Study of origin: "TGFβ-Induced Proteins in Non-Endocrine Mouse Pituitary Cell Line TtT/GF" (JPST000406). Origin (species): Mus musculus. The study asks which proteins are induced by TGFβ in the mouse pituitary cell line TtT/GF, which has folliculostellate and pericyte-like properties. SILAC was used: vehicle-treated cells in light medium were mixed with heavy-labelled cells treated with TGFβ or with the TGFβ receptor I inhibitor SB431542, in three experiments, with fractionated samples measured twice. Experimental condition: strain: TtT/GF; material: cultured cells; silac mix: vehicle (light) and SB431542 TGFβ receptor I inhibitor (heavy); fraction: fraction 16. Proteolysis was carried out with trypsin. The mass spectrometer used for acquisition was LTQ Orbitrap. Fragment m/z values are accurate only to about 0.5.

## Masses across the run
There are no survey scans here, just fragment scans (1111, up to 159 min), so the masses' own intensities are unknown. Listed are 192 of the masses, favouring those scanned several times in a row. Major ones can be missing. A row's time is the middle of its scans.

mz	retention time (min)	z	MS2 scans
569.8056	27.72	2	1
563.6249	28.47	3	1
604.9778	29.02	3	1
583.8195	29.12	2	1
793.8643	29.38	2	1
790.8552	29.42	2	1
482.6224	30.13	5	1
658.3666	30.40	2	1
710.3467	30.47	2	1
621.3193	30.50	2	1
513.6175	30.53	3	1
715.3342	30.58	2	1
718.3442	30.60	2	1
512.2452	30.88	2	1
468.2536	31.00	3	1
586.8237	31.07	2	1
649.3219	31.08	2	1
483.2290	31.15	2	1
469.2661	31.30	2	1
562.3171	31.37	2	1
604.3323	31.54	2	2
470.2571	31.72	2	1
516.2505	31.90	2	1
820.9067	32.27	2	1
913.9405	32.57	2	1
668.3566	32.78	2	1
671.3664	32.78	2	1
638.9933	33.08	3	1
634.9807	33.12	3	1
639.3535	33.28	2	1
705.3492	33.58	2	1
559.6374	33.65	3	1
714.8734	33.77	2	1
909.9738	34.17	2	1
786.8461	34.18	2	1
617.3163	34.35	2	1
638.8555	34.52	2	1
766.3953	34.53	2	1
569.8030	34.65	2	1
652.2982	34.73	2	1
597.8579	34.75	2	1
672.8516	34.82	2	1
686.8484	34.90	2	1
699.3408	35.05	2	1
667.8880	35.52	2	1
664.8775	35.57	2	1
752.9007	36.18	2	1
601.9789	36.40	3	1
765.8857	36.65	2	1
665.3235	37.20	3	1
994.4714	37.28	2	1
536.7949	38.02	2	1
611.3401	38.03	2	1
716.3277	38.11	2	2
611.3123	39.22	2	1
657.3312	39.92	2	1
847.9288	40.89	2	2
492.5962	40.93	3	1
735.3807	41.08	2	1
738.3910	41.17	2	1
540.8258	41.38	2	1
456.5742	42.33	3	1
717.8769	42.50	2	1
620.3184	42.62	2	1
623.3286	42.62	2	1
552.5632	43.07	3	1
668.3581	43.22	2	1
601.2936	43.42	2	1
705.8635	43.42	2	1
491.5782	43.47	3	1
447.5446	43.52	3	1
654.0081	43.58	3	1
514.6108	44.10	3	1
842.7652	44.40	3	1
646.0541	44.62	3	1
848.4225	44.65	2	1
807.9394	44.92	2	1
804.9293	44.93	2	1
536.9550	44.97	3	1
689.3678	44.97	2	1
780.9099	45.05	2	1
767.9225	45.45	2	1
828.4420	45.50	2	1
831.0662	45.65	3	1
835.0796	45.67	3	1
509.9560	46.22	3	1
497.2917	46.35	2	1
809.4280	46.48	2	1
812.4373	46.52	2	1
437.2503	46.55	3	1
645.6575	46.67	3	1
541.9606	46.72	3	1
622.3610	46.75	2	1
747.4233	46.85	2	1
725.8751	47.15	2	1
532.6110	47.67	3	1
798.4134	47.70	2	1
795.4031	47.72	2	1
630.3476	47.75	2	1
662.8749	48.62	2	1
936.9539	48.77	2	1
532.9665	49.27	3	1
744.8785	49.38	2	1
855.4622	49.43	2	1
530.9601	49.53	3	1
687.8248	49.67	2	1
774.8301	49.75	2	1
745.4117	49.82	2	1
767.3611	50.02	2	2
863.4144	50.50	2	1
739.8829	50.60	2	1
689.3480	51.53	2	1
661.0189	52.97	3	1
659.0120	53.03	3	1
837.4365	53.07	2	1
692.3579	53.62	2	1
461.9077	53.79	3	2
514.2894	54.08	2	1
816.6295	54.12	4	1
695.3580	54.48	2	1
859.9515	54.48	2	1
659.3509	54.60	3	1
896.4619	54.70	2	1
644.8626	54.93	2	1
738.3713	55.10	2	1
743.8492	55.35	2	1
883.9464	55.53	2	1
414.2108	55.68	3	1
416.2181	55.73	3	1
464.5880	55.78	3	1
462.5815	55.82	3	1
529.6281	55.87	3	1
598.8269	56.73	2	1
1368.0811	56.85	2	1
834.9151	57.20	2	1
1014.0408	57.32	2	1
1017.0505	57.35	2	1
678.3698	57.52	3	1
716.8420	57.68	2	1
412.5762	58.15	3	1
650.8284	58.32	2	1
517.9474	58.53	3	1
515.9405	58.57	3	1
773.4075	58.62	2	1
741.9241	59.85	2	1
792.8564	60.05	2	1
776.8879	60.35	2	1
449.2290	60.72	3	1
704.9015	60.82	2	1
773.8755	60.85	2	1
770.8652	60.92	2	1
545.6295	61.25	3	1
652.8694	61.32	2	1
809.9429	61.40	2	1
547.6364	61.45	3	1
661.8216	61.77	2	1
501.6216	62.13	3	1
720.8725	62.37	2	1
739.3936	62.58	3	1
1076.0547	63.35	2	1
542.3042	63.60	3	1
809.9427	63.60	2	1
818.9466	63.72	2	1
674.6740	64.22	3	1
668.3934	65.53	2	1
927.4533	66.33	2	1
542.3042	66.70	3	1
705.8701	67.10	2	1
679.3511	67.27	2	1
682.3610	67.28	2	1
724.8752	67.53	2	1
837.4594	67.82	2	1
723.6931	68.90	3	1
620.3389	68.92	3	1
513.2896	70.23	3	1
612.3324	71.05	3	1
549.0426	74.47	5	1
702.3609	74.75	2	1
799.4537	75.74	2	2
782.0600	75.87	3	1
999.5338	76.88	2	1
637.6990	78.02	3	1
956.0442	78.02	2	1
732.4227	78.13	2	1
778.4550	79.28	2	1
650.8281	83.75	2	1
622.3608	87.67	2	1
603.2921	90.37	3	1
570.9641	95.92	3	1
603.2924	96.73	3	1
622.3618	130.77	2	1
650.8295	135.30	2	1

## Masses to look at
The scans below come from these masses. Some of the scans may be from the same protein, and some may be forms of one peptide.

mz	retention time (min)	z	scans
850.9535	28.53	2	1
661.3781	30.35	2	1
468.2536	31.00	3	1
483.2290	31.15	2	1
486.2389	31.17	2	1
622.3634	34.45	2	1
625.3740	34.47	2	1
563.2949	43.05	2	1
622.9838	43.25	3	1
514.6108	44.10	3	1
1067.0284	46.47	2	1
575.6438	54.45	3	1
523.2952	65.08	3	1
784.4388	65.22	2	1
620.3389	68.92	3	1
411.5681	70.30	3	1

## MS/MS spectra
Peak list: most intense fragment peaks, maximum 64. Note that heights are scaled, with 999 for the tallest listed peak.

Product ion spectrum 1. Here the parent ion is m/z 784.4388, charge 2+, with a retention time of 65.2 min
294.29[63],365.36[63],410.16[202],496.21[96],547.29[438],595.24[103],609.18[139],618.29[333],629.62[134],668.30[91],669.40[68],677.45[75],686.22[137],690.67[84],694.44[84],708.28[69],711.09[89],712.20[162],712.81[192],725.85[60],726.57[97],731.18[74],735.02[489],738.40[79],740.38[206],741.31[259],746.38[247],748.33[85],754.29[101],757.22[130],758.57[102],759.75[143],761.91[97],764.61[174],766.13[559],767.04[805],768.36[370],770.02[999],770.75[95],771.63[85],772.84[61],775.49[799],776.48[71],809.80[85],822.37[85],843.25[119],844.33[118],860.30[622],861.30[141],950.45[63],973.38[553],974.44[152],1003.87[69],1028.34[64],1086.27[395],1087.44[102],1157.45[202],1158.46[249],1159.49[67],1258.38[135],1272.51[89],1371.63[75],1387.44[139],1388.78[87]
Best match: VPLTALLNQAHNDR(+6.02) 99%
From: TRIO and F-actin-binding protein (Triobp, Q99KW3)
Peak labels: y3 410.16 | y4 547.29 | y5 618.29 | y6 746.38 | y7 860.30 | y8 973.38 | y9 1086.27 | y10 1157.45 | y11 1258.38 | y12 1371.63 | y13++ 735.02 | b6 595.24 | b7 708.28 | b8 822.37 | b9 950.45 | b11 1158.46 | b12 1272.51 | b13 1387.44 | b13++ 694.44 | y7-NH3 843.25 | y12-H2O++ 677.45 | y13-H2O++ 725.85 | prec-H2O++ 775.49 | y7 isotope 861.30 | y8 isotope 974.44 | y9 isotope 1087.44 | b11 isotope 1159.49

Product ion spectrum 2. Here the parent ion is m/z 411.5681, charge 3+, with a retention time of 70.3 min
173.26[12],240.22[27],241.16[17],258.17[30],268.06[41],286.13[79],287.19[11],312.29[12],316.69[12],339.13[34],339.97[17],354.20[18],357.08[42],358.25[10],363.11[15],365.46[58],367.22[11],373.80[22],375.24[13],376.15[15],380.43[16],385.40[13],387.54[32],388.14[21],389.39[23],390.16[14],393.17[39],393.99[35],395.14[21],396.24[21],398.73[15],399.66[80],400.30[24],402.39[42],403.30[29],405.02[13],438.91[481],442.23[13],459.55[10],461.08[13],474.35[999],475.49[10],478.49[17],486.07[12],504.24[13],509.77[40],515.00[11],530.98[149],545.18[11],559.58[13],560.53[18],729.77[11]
Best match: DGLAFNALIHR(+6.02) 99%
From: Alpha-actinin-4 (Actn4, P57780)
Peak labels: y6++ 365.46 | y7++ 438.91 | y8++ 474.35 | y9++ 530.98 | b3 286.13 | b4 357.08 | b3-H2O 268.06 | b4-H2O 339.13 | a3 258.17 | b4 isotope 358.25

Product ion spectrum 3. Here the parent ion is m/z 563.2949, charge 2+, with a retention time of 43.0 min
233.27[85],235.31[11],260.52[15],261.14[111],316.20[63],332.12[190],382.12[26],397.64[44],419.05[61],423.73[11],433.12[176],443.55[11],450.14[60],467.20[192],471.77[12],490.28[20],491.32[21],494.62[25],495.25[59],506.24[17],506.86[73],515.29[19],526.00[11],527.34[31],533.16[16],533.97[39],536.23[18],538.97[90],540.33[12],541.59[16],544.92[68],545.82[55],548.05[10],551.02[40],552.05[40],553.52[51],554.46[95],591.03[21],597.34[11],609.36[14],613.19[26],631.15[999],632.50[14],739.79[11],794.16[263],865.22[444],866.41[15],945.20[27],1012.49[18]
Best match: LFAYPDTHR(+6.02) 99%
From: Catalase (Cat, P24270)
Peak labels: y3 419.05 | y4 533.97 | y5 631.15 | y5++ 316.20 | y6 794.16 | y6++ 397.64 | y7 865.22 | y7++ 433.12 | y8++ 506.86 | b2 261.14 | b3 332.12 | b4 495.25 | b8 945.20 | y5-H2O 613.19 | a2 233.27 | a4 467.20 | prec-H2O++ 554.46 | y7 isotope 866.41

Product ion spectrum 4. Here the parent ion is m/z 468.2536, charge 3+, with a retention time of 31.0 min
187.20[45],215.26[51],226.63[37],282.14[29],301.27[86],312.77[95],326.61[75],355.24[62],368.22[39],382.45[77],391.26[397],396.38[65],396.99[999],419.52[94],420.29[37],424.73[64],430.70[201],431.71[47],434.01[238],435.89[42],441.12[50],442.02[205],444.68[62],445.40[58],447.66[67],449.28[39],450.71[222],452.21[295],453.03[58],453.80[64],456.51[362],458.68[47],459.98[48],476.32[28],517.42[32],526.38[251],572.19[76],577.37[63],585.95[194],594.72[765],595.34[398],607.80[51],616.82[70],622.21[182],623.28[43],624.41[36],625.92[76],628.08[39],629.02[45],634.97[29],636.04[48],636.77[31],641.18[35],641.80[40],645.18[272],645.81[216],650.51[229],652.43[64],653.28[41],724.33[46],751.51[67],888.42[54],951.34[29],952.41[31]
Best match: LTHYHEGLPTTK(+6.02) 99%
From: Procollagen-lysine,2-oxoglutarate 5-dioxygenase 1 (Plod1, Q9R0E2)
Peak labels: y3 355.24 | y4 452.21 | y6 622.21 | y7 751.51 | y8 888.42 | y8++ 444.68 | y9++ 526.38 | y10++ 594.72 | y10+++ 396.99 | y11++ 645.18 | y11+++ 430.70 | b6++ 391.26 | b7++ 419.52 | b8 951.34 | b8++ 476.32 | b11++ 625.92 | y10-H2O++ 585.95 | y4 isotope 453.03 | y6 isotope 623.28

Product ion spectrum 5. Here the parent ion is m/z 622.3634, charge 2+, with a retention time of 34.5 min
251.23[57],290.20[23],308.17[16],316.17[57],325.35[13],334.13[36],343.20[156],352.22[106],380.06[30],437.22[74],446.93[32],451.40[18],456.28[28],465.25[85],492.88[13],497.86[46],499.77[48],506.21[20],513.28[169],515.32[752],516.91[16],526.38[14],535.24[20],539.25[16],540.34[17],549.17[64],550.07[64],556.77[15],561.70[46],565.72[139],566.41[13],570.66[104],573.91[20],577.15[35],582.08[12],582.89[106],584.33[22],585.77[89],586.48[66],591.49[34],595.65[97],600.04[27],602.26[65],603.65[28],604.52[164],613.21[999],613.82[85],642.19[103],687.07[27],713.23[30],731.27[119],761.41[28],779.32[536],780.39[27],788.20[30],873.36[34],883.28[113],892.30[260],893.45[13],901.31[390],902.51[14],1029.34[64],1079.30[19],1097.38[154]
Best match: LTHLHEGLPVK 99%
From: Procollagen-lysine,2-oxoglutarate 5-dioxygenase 2 (Plod2, Q9R0B9)
Peak labels: y3 343.20 | y4 456.28 | y5 513.28 | y6 642.19 | y7 779.32 | y8 892.30 | y9 1029.34 | y9++ 515.32 | y10++ 565.72 | b3 352.22 | b4 465.25 | b5 602.26 | b6 731.27 | b7 788.20 | b8 901.31 | b10 1097.38 | y7-H2O 761.41 | b3-H2O 334.13 | b5-H2O 584.33 | b6-H2O 713.23 | b8-H2O 883.28 | a4 437.22 | a8 873.36 | prec-H2O++ 613.21 | y7 isotope 780.39 | y8 isotope 893.45 | b8 isotope 902.51

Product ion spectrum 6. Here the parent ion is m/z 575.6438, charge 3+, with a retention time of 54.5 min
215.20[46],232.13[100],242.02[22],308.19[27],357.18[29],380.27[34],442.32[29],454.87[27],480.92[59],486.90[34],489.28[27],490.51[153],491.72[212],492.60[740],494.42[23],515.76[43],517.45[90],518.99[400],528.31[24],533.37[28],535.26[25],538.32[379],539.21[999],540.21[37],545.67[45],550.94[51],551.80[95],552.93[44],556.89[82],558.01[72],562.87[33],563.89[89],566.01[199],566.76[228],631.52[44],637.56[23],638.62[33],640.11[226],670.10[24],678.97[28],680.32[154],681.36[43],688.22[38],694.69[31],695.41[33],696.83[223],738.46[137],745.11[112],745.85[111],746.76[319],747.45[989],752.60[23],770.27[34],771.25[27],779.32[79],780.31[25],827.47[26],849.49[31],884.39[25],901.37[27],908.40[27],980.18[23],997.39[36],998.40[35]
Best match: AC(+57.02)TLELGPHQSPALPK(+6.02) 99%
From: FERM, ARHGEF and pleckstrin domain-containing protein 1 (Farp1, F8VPU2)
Peak labels: y7 746.76 | y10++ 518.99 | y13++ 696.83 | y14++ 747.45 | b2 232.13 | b9++ 490.51 | b14++ 738.46

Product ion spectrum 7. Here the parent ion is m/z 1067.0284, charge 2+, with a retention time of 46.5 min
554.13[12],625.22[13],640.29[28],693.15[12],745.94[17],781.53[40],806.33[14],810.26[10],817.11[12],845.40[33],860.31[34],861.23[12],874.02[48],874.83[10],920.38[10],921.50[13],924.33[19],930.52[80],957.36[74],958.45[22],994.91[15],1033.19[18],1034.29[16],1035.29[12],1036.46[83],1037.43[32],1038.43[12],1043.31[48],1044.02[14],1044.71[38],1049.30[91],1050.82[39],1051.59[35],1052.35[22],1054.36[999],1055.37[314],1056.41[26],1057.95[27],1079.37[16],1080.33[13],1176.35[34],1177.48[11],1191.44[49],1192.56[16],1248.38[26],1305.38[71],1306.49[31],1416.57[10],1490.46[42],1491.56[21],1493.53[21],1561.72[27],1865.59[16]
Best match: GSELGGAAGQGGHPPGYTSLASR(+6.02) 99%
From: EMILIN-1 (Emilin1, Q99K41)
Peak labels: y6 640.29 | y8 860.31 | y9 957.36 | y10 1054.36 | y11 1191.44 | y12 1248.38 | y13 1305.38 | y15 1490.46 | y16 1561.72 | y16++ 781.53 | y18++ 845.40 | y19++ 874.02 | y20++ 930.52 | b13 1079.37 | b14 1176.35 | b17 1493.53 | y10-H2O 1036.46 | prec-H2O++ 1057.95 | y8 isotope 861.23 | y9 isotope 958.45 | y10 isotope 1055.37 | b13 isotope 1080.33 | b14 isotope 1177.48 | y11 isotope 1192.56 | y13 isotope 1306.49 | y15 isotope 1491.56

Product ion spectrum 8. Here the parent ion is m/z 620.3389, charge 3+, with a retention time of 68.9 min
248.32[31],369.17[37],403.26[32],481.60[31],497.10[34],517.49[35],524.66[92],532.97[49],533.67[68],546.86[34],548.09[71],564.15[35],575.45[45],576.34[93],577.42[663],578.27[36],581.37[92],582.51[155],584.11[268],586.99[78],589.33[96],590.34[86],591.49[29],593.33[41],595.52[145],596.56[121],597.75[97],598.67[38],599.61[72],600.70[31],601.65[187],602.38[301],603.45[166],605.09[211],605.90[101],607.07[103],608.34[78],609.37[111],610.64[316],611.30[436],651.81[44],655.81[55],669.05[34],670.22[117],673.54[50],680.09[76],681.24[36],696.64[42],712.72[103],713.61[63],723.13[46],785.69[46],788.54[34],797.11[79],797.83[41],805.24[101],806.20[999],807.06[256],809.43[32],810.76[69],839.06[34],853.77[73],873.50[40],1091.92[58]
Best match: LK(+6.02)GEMMDLQHGSLFLK(+6.02) 99%
From: L-lactate dehydrogenase A chain (Ldha, P06151)
Peak labels: y6 670.22 | y9++ 524.66 | y10++ 582.51 | y14++ 806.20 | y15++ 873.50 | b10++ 595.52

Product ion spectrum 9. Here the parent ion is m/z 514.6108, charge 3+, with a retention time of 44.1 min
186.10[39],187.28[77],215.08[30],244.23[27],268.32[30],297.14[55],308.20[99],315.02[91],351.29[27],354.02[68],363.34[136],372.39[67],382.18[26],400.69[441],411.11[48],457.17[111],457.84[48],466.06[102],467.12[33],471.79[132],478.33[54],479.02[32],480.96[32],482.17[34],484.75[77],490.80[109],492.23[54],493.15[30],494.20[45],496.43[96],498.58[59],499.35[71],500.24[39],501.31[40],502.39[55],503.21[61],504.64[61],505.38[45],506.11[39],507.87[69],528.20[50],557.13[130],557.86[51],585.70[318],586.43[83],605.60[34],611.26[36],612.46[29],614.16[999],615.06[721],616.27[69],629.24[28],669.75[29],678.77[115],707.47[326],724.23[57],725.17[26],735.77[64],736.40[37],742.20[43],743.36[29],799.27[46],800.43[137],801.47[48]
Best match: AGGEGGVTLGQPHLSR(+6.02) 99%
From: Eukaryotic translation initiation factor 2 subunit 3, X-linked (Eif2s3x, Q9Z0N1)
Peak labels: y5++ 308.20 | y7 800.43 | y8++ 457.17 | y10++ 557.13 | y11++ 585.70 | y12++ 614.16 | y13++ 678.77 | y14++ 707.47 | b3 186.10 | b7 528.20 | b8 629.24 | b9 742.20 | b10 799.27 | b4 or b8++ 315.02 | b10++ or y7++ 400.69 | y7 isotope 801.47

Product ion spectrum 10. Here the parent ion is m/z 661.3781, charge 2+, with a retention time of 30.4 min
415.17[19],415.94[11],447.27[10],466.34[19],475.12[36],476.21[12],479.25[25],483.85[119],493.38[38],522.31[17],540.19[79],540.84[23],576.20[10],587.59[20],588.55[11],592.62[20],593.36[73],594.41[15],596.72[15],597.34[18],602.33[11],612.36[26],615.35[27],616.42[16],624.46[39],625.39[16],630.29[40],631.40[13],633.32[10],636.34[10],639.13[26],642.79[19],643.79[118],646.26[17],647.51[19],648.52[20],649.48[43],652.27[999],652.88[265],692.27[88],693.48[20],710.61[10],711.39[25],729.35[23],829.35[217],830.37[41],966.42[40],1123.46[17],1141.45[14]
Best match: EILHHVNQAVR(+6.02) 99%
From: Rho guanine nucleotide exchange factor 1 (Arhgef1, Q61210)
Peak labels: y4 479.25 | y5 593.36 | y6 692.27 | y7 829.35 | y8 966.42 | y8++ 483.85 | y9++ 540.19 | b4 493.38 | b5 630.29 | b6 729.35 | b4-H2O 475.12 | b5-H2O 612.36 | b6-H2O 711.39 | prec-H2O++ 652.27 | b4-H2O isotope 476.21 | y5 isotope 594.41 | b5 isotope 631.40 | y7 isotope 830.37

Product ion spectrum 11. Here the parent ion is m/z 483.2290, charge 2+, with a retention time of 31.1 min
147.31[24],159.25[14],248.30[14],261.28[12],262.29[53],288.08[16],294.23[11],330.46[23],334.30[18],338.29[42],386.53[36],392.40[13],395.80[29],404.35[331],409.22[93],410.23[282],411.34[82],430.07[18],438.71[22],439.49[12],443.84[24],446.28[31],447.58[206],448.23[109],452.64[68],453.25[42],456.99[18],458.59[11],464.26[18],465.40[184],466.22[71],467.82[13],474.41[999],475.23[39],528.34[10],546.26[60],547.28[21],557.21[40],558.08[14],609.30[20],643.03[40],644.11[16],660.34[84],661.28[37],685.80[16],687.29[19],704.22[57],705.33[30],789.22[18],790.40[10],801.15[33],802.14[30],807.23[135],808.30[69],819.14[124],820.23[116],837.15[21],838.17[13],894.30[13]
Best match: ASFNHFDK 99%
From: Alpha-actinin-4 (Actn4, P57780)
Peak labels: y2 262.29 | y3 409.22 | y4 546.26 | y5 660.34 | y6 807.23 | y6++ 404.35 | y7++ 447.58 | b5 557.21 | b6 704.22 | b7 819.14 | b7++ 410.23 | prec-H2O++ 474.41 | y4 isotope 547.28 | b5 isotope 558.08 | y5 isotope 661.28 | b6 isotope 705.33 | y6 isotope 808.30

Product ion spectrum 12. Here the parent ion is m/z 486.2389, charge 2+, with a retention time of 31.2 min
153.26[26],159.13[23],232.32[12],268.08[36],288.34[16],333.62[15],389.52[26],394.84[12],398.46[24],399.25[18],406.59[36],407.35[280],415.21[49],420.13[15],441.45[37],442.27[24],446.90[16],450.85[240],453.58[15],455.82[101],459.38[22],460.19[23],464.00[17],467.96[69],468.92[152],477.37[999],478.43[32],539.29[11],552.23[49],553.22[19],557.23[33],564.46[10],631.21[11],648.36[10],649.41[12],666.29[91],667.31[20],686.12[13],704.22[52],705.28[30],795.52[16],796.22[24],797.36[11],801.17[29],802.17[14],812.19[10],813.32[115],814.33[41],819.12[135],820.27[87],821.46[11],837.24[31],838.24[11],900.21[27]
Against scan 11, the neutral mass is about 6.02 Da heavier. The peaks in common include that scan's b5, b6 and b7. Shifted by that mass: that scan's y2 to 268.08, y3 to 415.21, y4 to 552.23, y5 to 666.29, y6 to 813.32.
Best match: ASFNHFDK(+6.02) 99%
From: Alpha-actinin-4 (Actn4, P57780)
Peak labels: y1 153.26 | y2 268.08 | y3 415.21 | y4 552.23 | y5 666.29 | y6 813.32 | y6++ 407.35 | y7++ 450.85 | b2 159.13 | b4 420.13 | b5 557.23 | b6 704.22 | b7 819.12 | y6-NH3 796.22 | b7-H2O 801.17 | prec-H2O++ 477.37 | y4 isotope 553.22 | y5 isotope 667.31 | b6 isotope 705.28 | y6-NH3 isotope 797.36 | y6 isotope 814.33 | b7 isotope 820.27

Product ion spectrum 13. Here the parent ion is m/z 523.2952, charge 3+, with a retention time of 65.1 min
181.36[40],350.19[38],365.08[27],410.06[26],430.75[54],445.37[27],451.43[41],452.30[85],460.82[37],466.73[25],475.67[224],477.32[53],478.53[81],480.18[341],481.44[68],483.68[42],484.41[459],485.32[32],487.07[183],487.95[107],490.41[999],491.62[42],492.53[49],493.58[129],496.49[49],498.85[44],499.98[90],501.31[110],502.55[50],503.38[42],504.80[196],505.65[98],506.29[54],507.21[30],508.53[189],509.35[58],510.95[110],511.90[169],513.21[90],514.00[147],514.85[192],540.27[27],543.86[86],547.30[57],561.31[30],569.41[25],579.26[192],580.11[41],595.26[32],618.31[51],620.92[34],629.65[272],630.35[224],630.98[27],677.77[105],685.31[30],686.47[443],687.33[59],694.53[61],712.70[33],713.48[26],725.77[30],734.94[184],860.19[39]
The same neutral mass as scan 1, at another charge and at about the same time. Recurring here: that scan's b6, b13++, y3, y4, y5 and y13++.
Best match: VPLTALLNQAHNDR(+6.02) 99%
From: TRIO and F-actin-binding protein (Triobp, Q99KW3)
Peak labels: y3 410.06 | y4 547.30 | y5 618.31 | y7++ 430.75 | y8++ 487.07 | y9++ 543.86 | y10++ 579.26 | y11++ 629.65 | y12++ 686.47 | y13++ 734.94 | y13+++ 490.41 | b6 595.26 | b9++ 475.67 | b13++ 694.53 | y13-H2O+++ 484.41

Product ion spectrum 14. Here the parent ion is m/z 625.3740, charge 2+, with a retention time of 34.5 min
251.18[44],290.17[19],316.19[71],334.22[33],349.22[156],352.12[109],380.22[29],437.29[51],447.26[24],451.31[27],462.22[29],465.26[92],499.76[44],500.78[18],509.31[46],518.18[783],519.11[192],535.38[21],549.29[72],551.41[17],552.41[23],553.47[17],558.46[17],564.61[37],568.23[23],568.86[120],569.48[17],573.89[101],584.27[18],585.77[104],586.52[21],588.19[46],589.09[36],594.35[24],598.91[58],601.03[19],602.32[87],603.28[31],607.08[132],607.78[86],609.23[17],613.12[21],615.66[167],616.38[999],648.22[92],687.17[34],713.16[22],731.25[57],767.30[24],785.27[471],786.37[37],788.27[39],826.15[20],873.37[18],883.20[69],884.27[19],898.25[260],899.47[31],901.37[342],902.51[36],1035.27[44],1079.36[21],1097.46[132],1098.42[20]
Compared with scan 5, this peptide measures about 6.02 Da heavier. Shared peaks include that scan's b3, b4, b5, b6, b7, b8 and b10. Shifted by that mass: that scan's y3 to 349.22, y4 to 462.22, y6 to 648.22, y7 to 785.27, y8 to 898.25.
Best match: LTHLHEGLPVK(+6.02) 99%
From: Procollagen-lysine,2-oxoglutarate 5-dioxygenase 2 (Plod2, Q9R0B9)
Peak labels: y3 349.22 | y4 462.22 | y6 648.22 | y7 785.27 | y8 898.25 | y9++ 518.18 | y10++ 568.86 | b3 352.12 | b4 465.26 | b5 602.32 | b6 731.25 | b7 788.27 | b8 901.37 | b10 1097.46 | y7-H2O 767.30 | b3-H2O 334.22 | b4-H2O 447.26 | b6-H2O 713.16 | b10-H2O 1079.36 | a4 437.29 | prec-H2O++ 616.38 | b5 isotope 603.28 | y7 isotope 786.37 | b8 isotope 902.51 | b10 isotope 1098.42

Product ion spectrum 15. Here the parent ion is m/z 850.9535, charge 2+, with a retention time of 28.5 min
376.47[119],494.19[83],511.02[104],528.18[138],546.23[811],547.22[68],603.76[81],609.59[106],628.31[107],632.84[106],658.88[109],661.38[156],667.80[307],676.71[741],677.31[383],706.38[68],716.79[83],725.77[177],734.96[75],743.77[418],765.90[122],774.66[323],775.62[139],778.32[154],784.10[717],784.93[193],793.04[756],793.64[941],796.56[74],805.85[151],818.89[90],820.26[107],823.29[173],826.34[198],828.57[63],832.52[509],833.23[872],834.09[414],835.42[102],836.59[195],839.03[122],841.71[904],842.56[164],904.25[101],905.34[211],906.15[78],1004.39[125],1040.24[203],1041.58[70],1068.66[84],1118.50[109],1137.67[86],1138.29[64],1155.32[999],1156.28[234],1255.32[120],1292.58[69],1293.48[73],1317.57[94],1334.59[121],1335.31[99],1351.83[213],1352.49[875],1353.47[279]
Best match: DVK(+6.02)PHNVMIDHQQK(+6.02) 99%
From: Casein kinase II subunit alpha' (Csnk2a2, O54833)
Peak labels: y4 546.23 | y5 661.38 | y7 905.34 | y8 1004.39 | y9 1118.50 | y10 1255.32 | y10++ 628.31 | y11 1352.49 | y11++ 676.71 | y12++ 743.77 | y13++ 793.64 | b7 796.56 | b9 1040.24 | b10 1155.32 | b11 1292.58 | y4-H2O 528.18 | y11-H2O 1334.59 | y12-H2O++ 734.96 | b7-H2O 778.32 | b10-NH3 1138.29 | b13++ or y6 774.66 | prec-H2O++ 841.71 | y4 isotope 547.22 | y7 isotope 906.15 | b10 isotope 1156.28 | y11 isotope 1353.47

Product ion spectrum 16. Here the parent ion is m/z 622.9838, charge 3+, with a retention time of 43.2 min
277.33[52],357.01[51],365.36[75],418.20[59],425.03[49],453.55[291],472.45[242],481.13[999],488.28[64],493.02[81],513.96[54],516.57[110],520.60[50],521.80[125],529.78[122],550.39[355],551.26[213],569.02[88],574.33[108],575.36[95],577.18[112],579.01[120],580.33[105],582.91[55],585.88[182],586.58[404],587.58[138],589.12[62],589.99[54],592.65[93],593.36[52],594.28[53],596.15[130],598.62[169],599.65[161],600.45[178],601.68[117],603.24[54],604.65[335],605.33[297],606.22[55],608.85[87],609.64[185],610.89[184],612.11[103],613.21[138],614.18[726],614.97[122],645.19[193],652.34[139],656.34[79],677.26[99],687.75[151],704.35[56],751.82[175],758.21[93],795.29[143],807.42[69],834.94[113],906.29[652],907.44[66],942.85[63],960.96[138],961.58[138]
Best match: GAVEAAHQAAPGWGAQSPR(+6.02) 75%; other 25%
From: Aldehyde dehydrogenase family 16 member A1 (Aldh16a1, Q571I9), if the peptide is right
Peak labels: y3 365.36 | y7 807.42 | y9 961.58 | b4 357.01 | b9++ 418.20 | b10 906.29 | b14++ 652.34 | b15++ 687.75 | b16++ 751.82 | b17++ 795.29 | y6-H2O 603.24 | b10 isotope 907.44

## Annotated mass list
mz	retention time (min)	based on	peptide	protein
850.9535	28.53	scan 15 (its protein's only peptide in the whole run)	DVK(+6.02)PHNVMIDHQQK(+6.02)	Csnk2a2 (rests on one peptide)
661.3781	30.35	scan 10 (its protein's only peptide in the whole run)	EILHHVNQAVR(+6.02)	Arhgef1 (rests on one peptide)
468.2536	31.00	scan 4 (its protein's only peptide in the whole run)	LTHYHEGLPTTK(+6.02)	Plod1 (rests on one peptide)
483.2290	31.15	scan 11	ASFNHFDK	Actn4
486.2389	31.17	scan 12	ASFNHFDK(+6.02)	Actn4
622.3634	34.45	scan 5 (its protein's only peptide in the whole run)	LTHLHEGLPVK	Plod2 (rests on one peptide)
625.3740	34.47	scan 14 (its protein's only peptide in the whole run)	LTHLHEGLPVK(+6.02)	Plod2 (rests on one peptide)
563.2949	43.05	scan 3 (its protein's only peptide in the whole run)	LFAYPDTHR(+6.02)	Cat (rests on one peptide)
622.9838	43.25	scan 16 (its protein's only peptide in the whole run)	GAVEAAHQAAPGWGAQSPR(+6.02) (uncertain)	Aldh16a1, if the peptide is right (rests on one peptide)
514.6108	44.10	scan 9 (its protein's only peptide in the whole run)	AGGEGGVTLGQPHLSR(+6.02)	Eif2s3x (rests on one peptide)
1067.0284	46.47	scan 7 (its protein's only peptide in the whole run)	GSELGGAAGQGGHPPGYTSLASR(+6.02)	Emilin1 (rests on one peptide)
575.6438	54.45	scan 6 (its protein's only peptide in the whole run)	AC(+57.02)TLELGPHQSPALPK(+6.02)	Farp1 (rests on one peptide)
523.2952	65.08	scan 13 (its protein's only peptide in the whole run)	VPLTALLNQAHNDR(+6.02)	Triobp (rests on one peptide)
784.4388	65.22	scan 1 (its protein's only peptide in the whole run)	VPLTALLNQAHNDR(+6.02)	Triobp (rests on one peptide)
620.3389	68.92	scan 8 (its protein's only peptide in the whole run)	LK(+6.02)GEMMDLQHGSLFLK(+6.02)	Ldha (rests on one peptide)
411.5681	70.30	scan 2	DGLAFNALIHR(+6.02)	Actn4

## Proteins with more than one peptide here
- Scans 2, 11 and 12: 2 peptides of Alpha-actinin-4 (Actn4, P57780). These scans cover residues 195-205 and 773-780 of its 912 residues.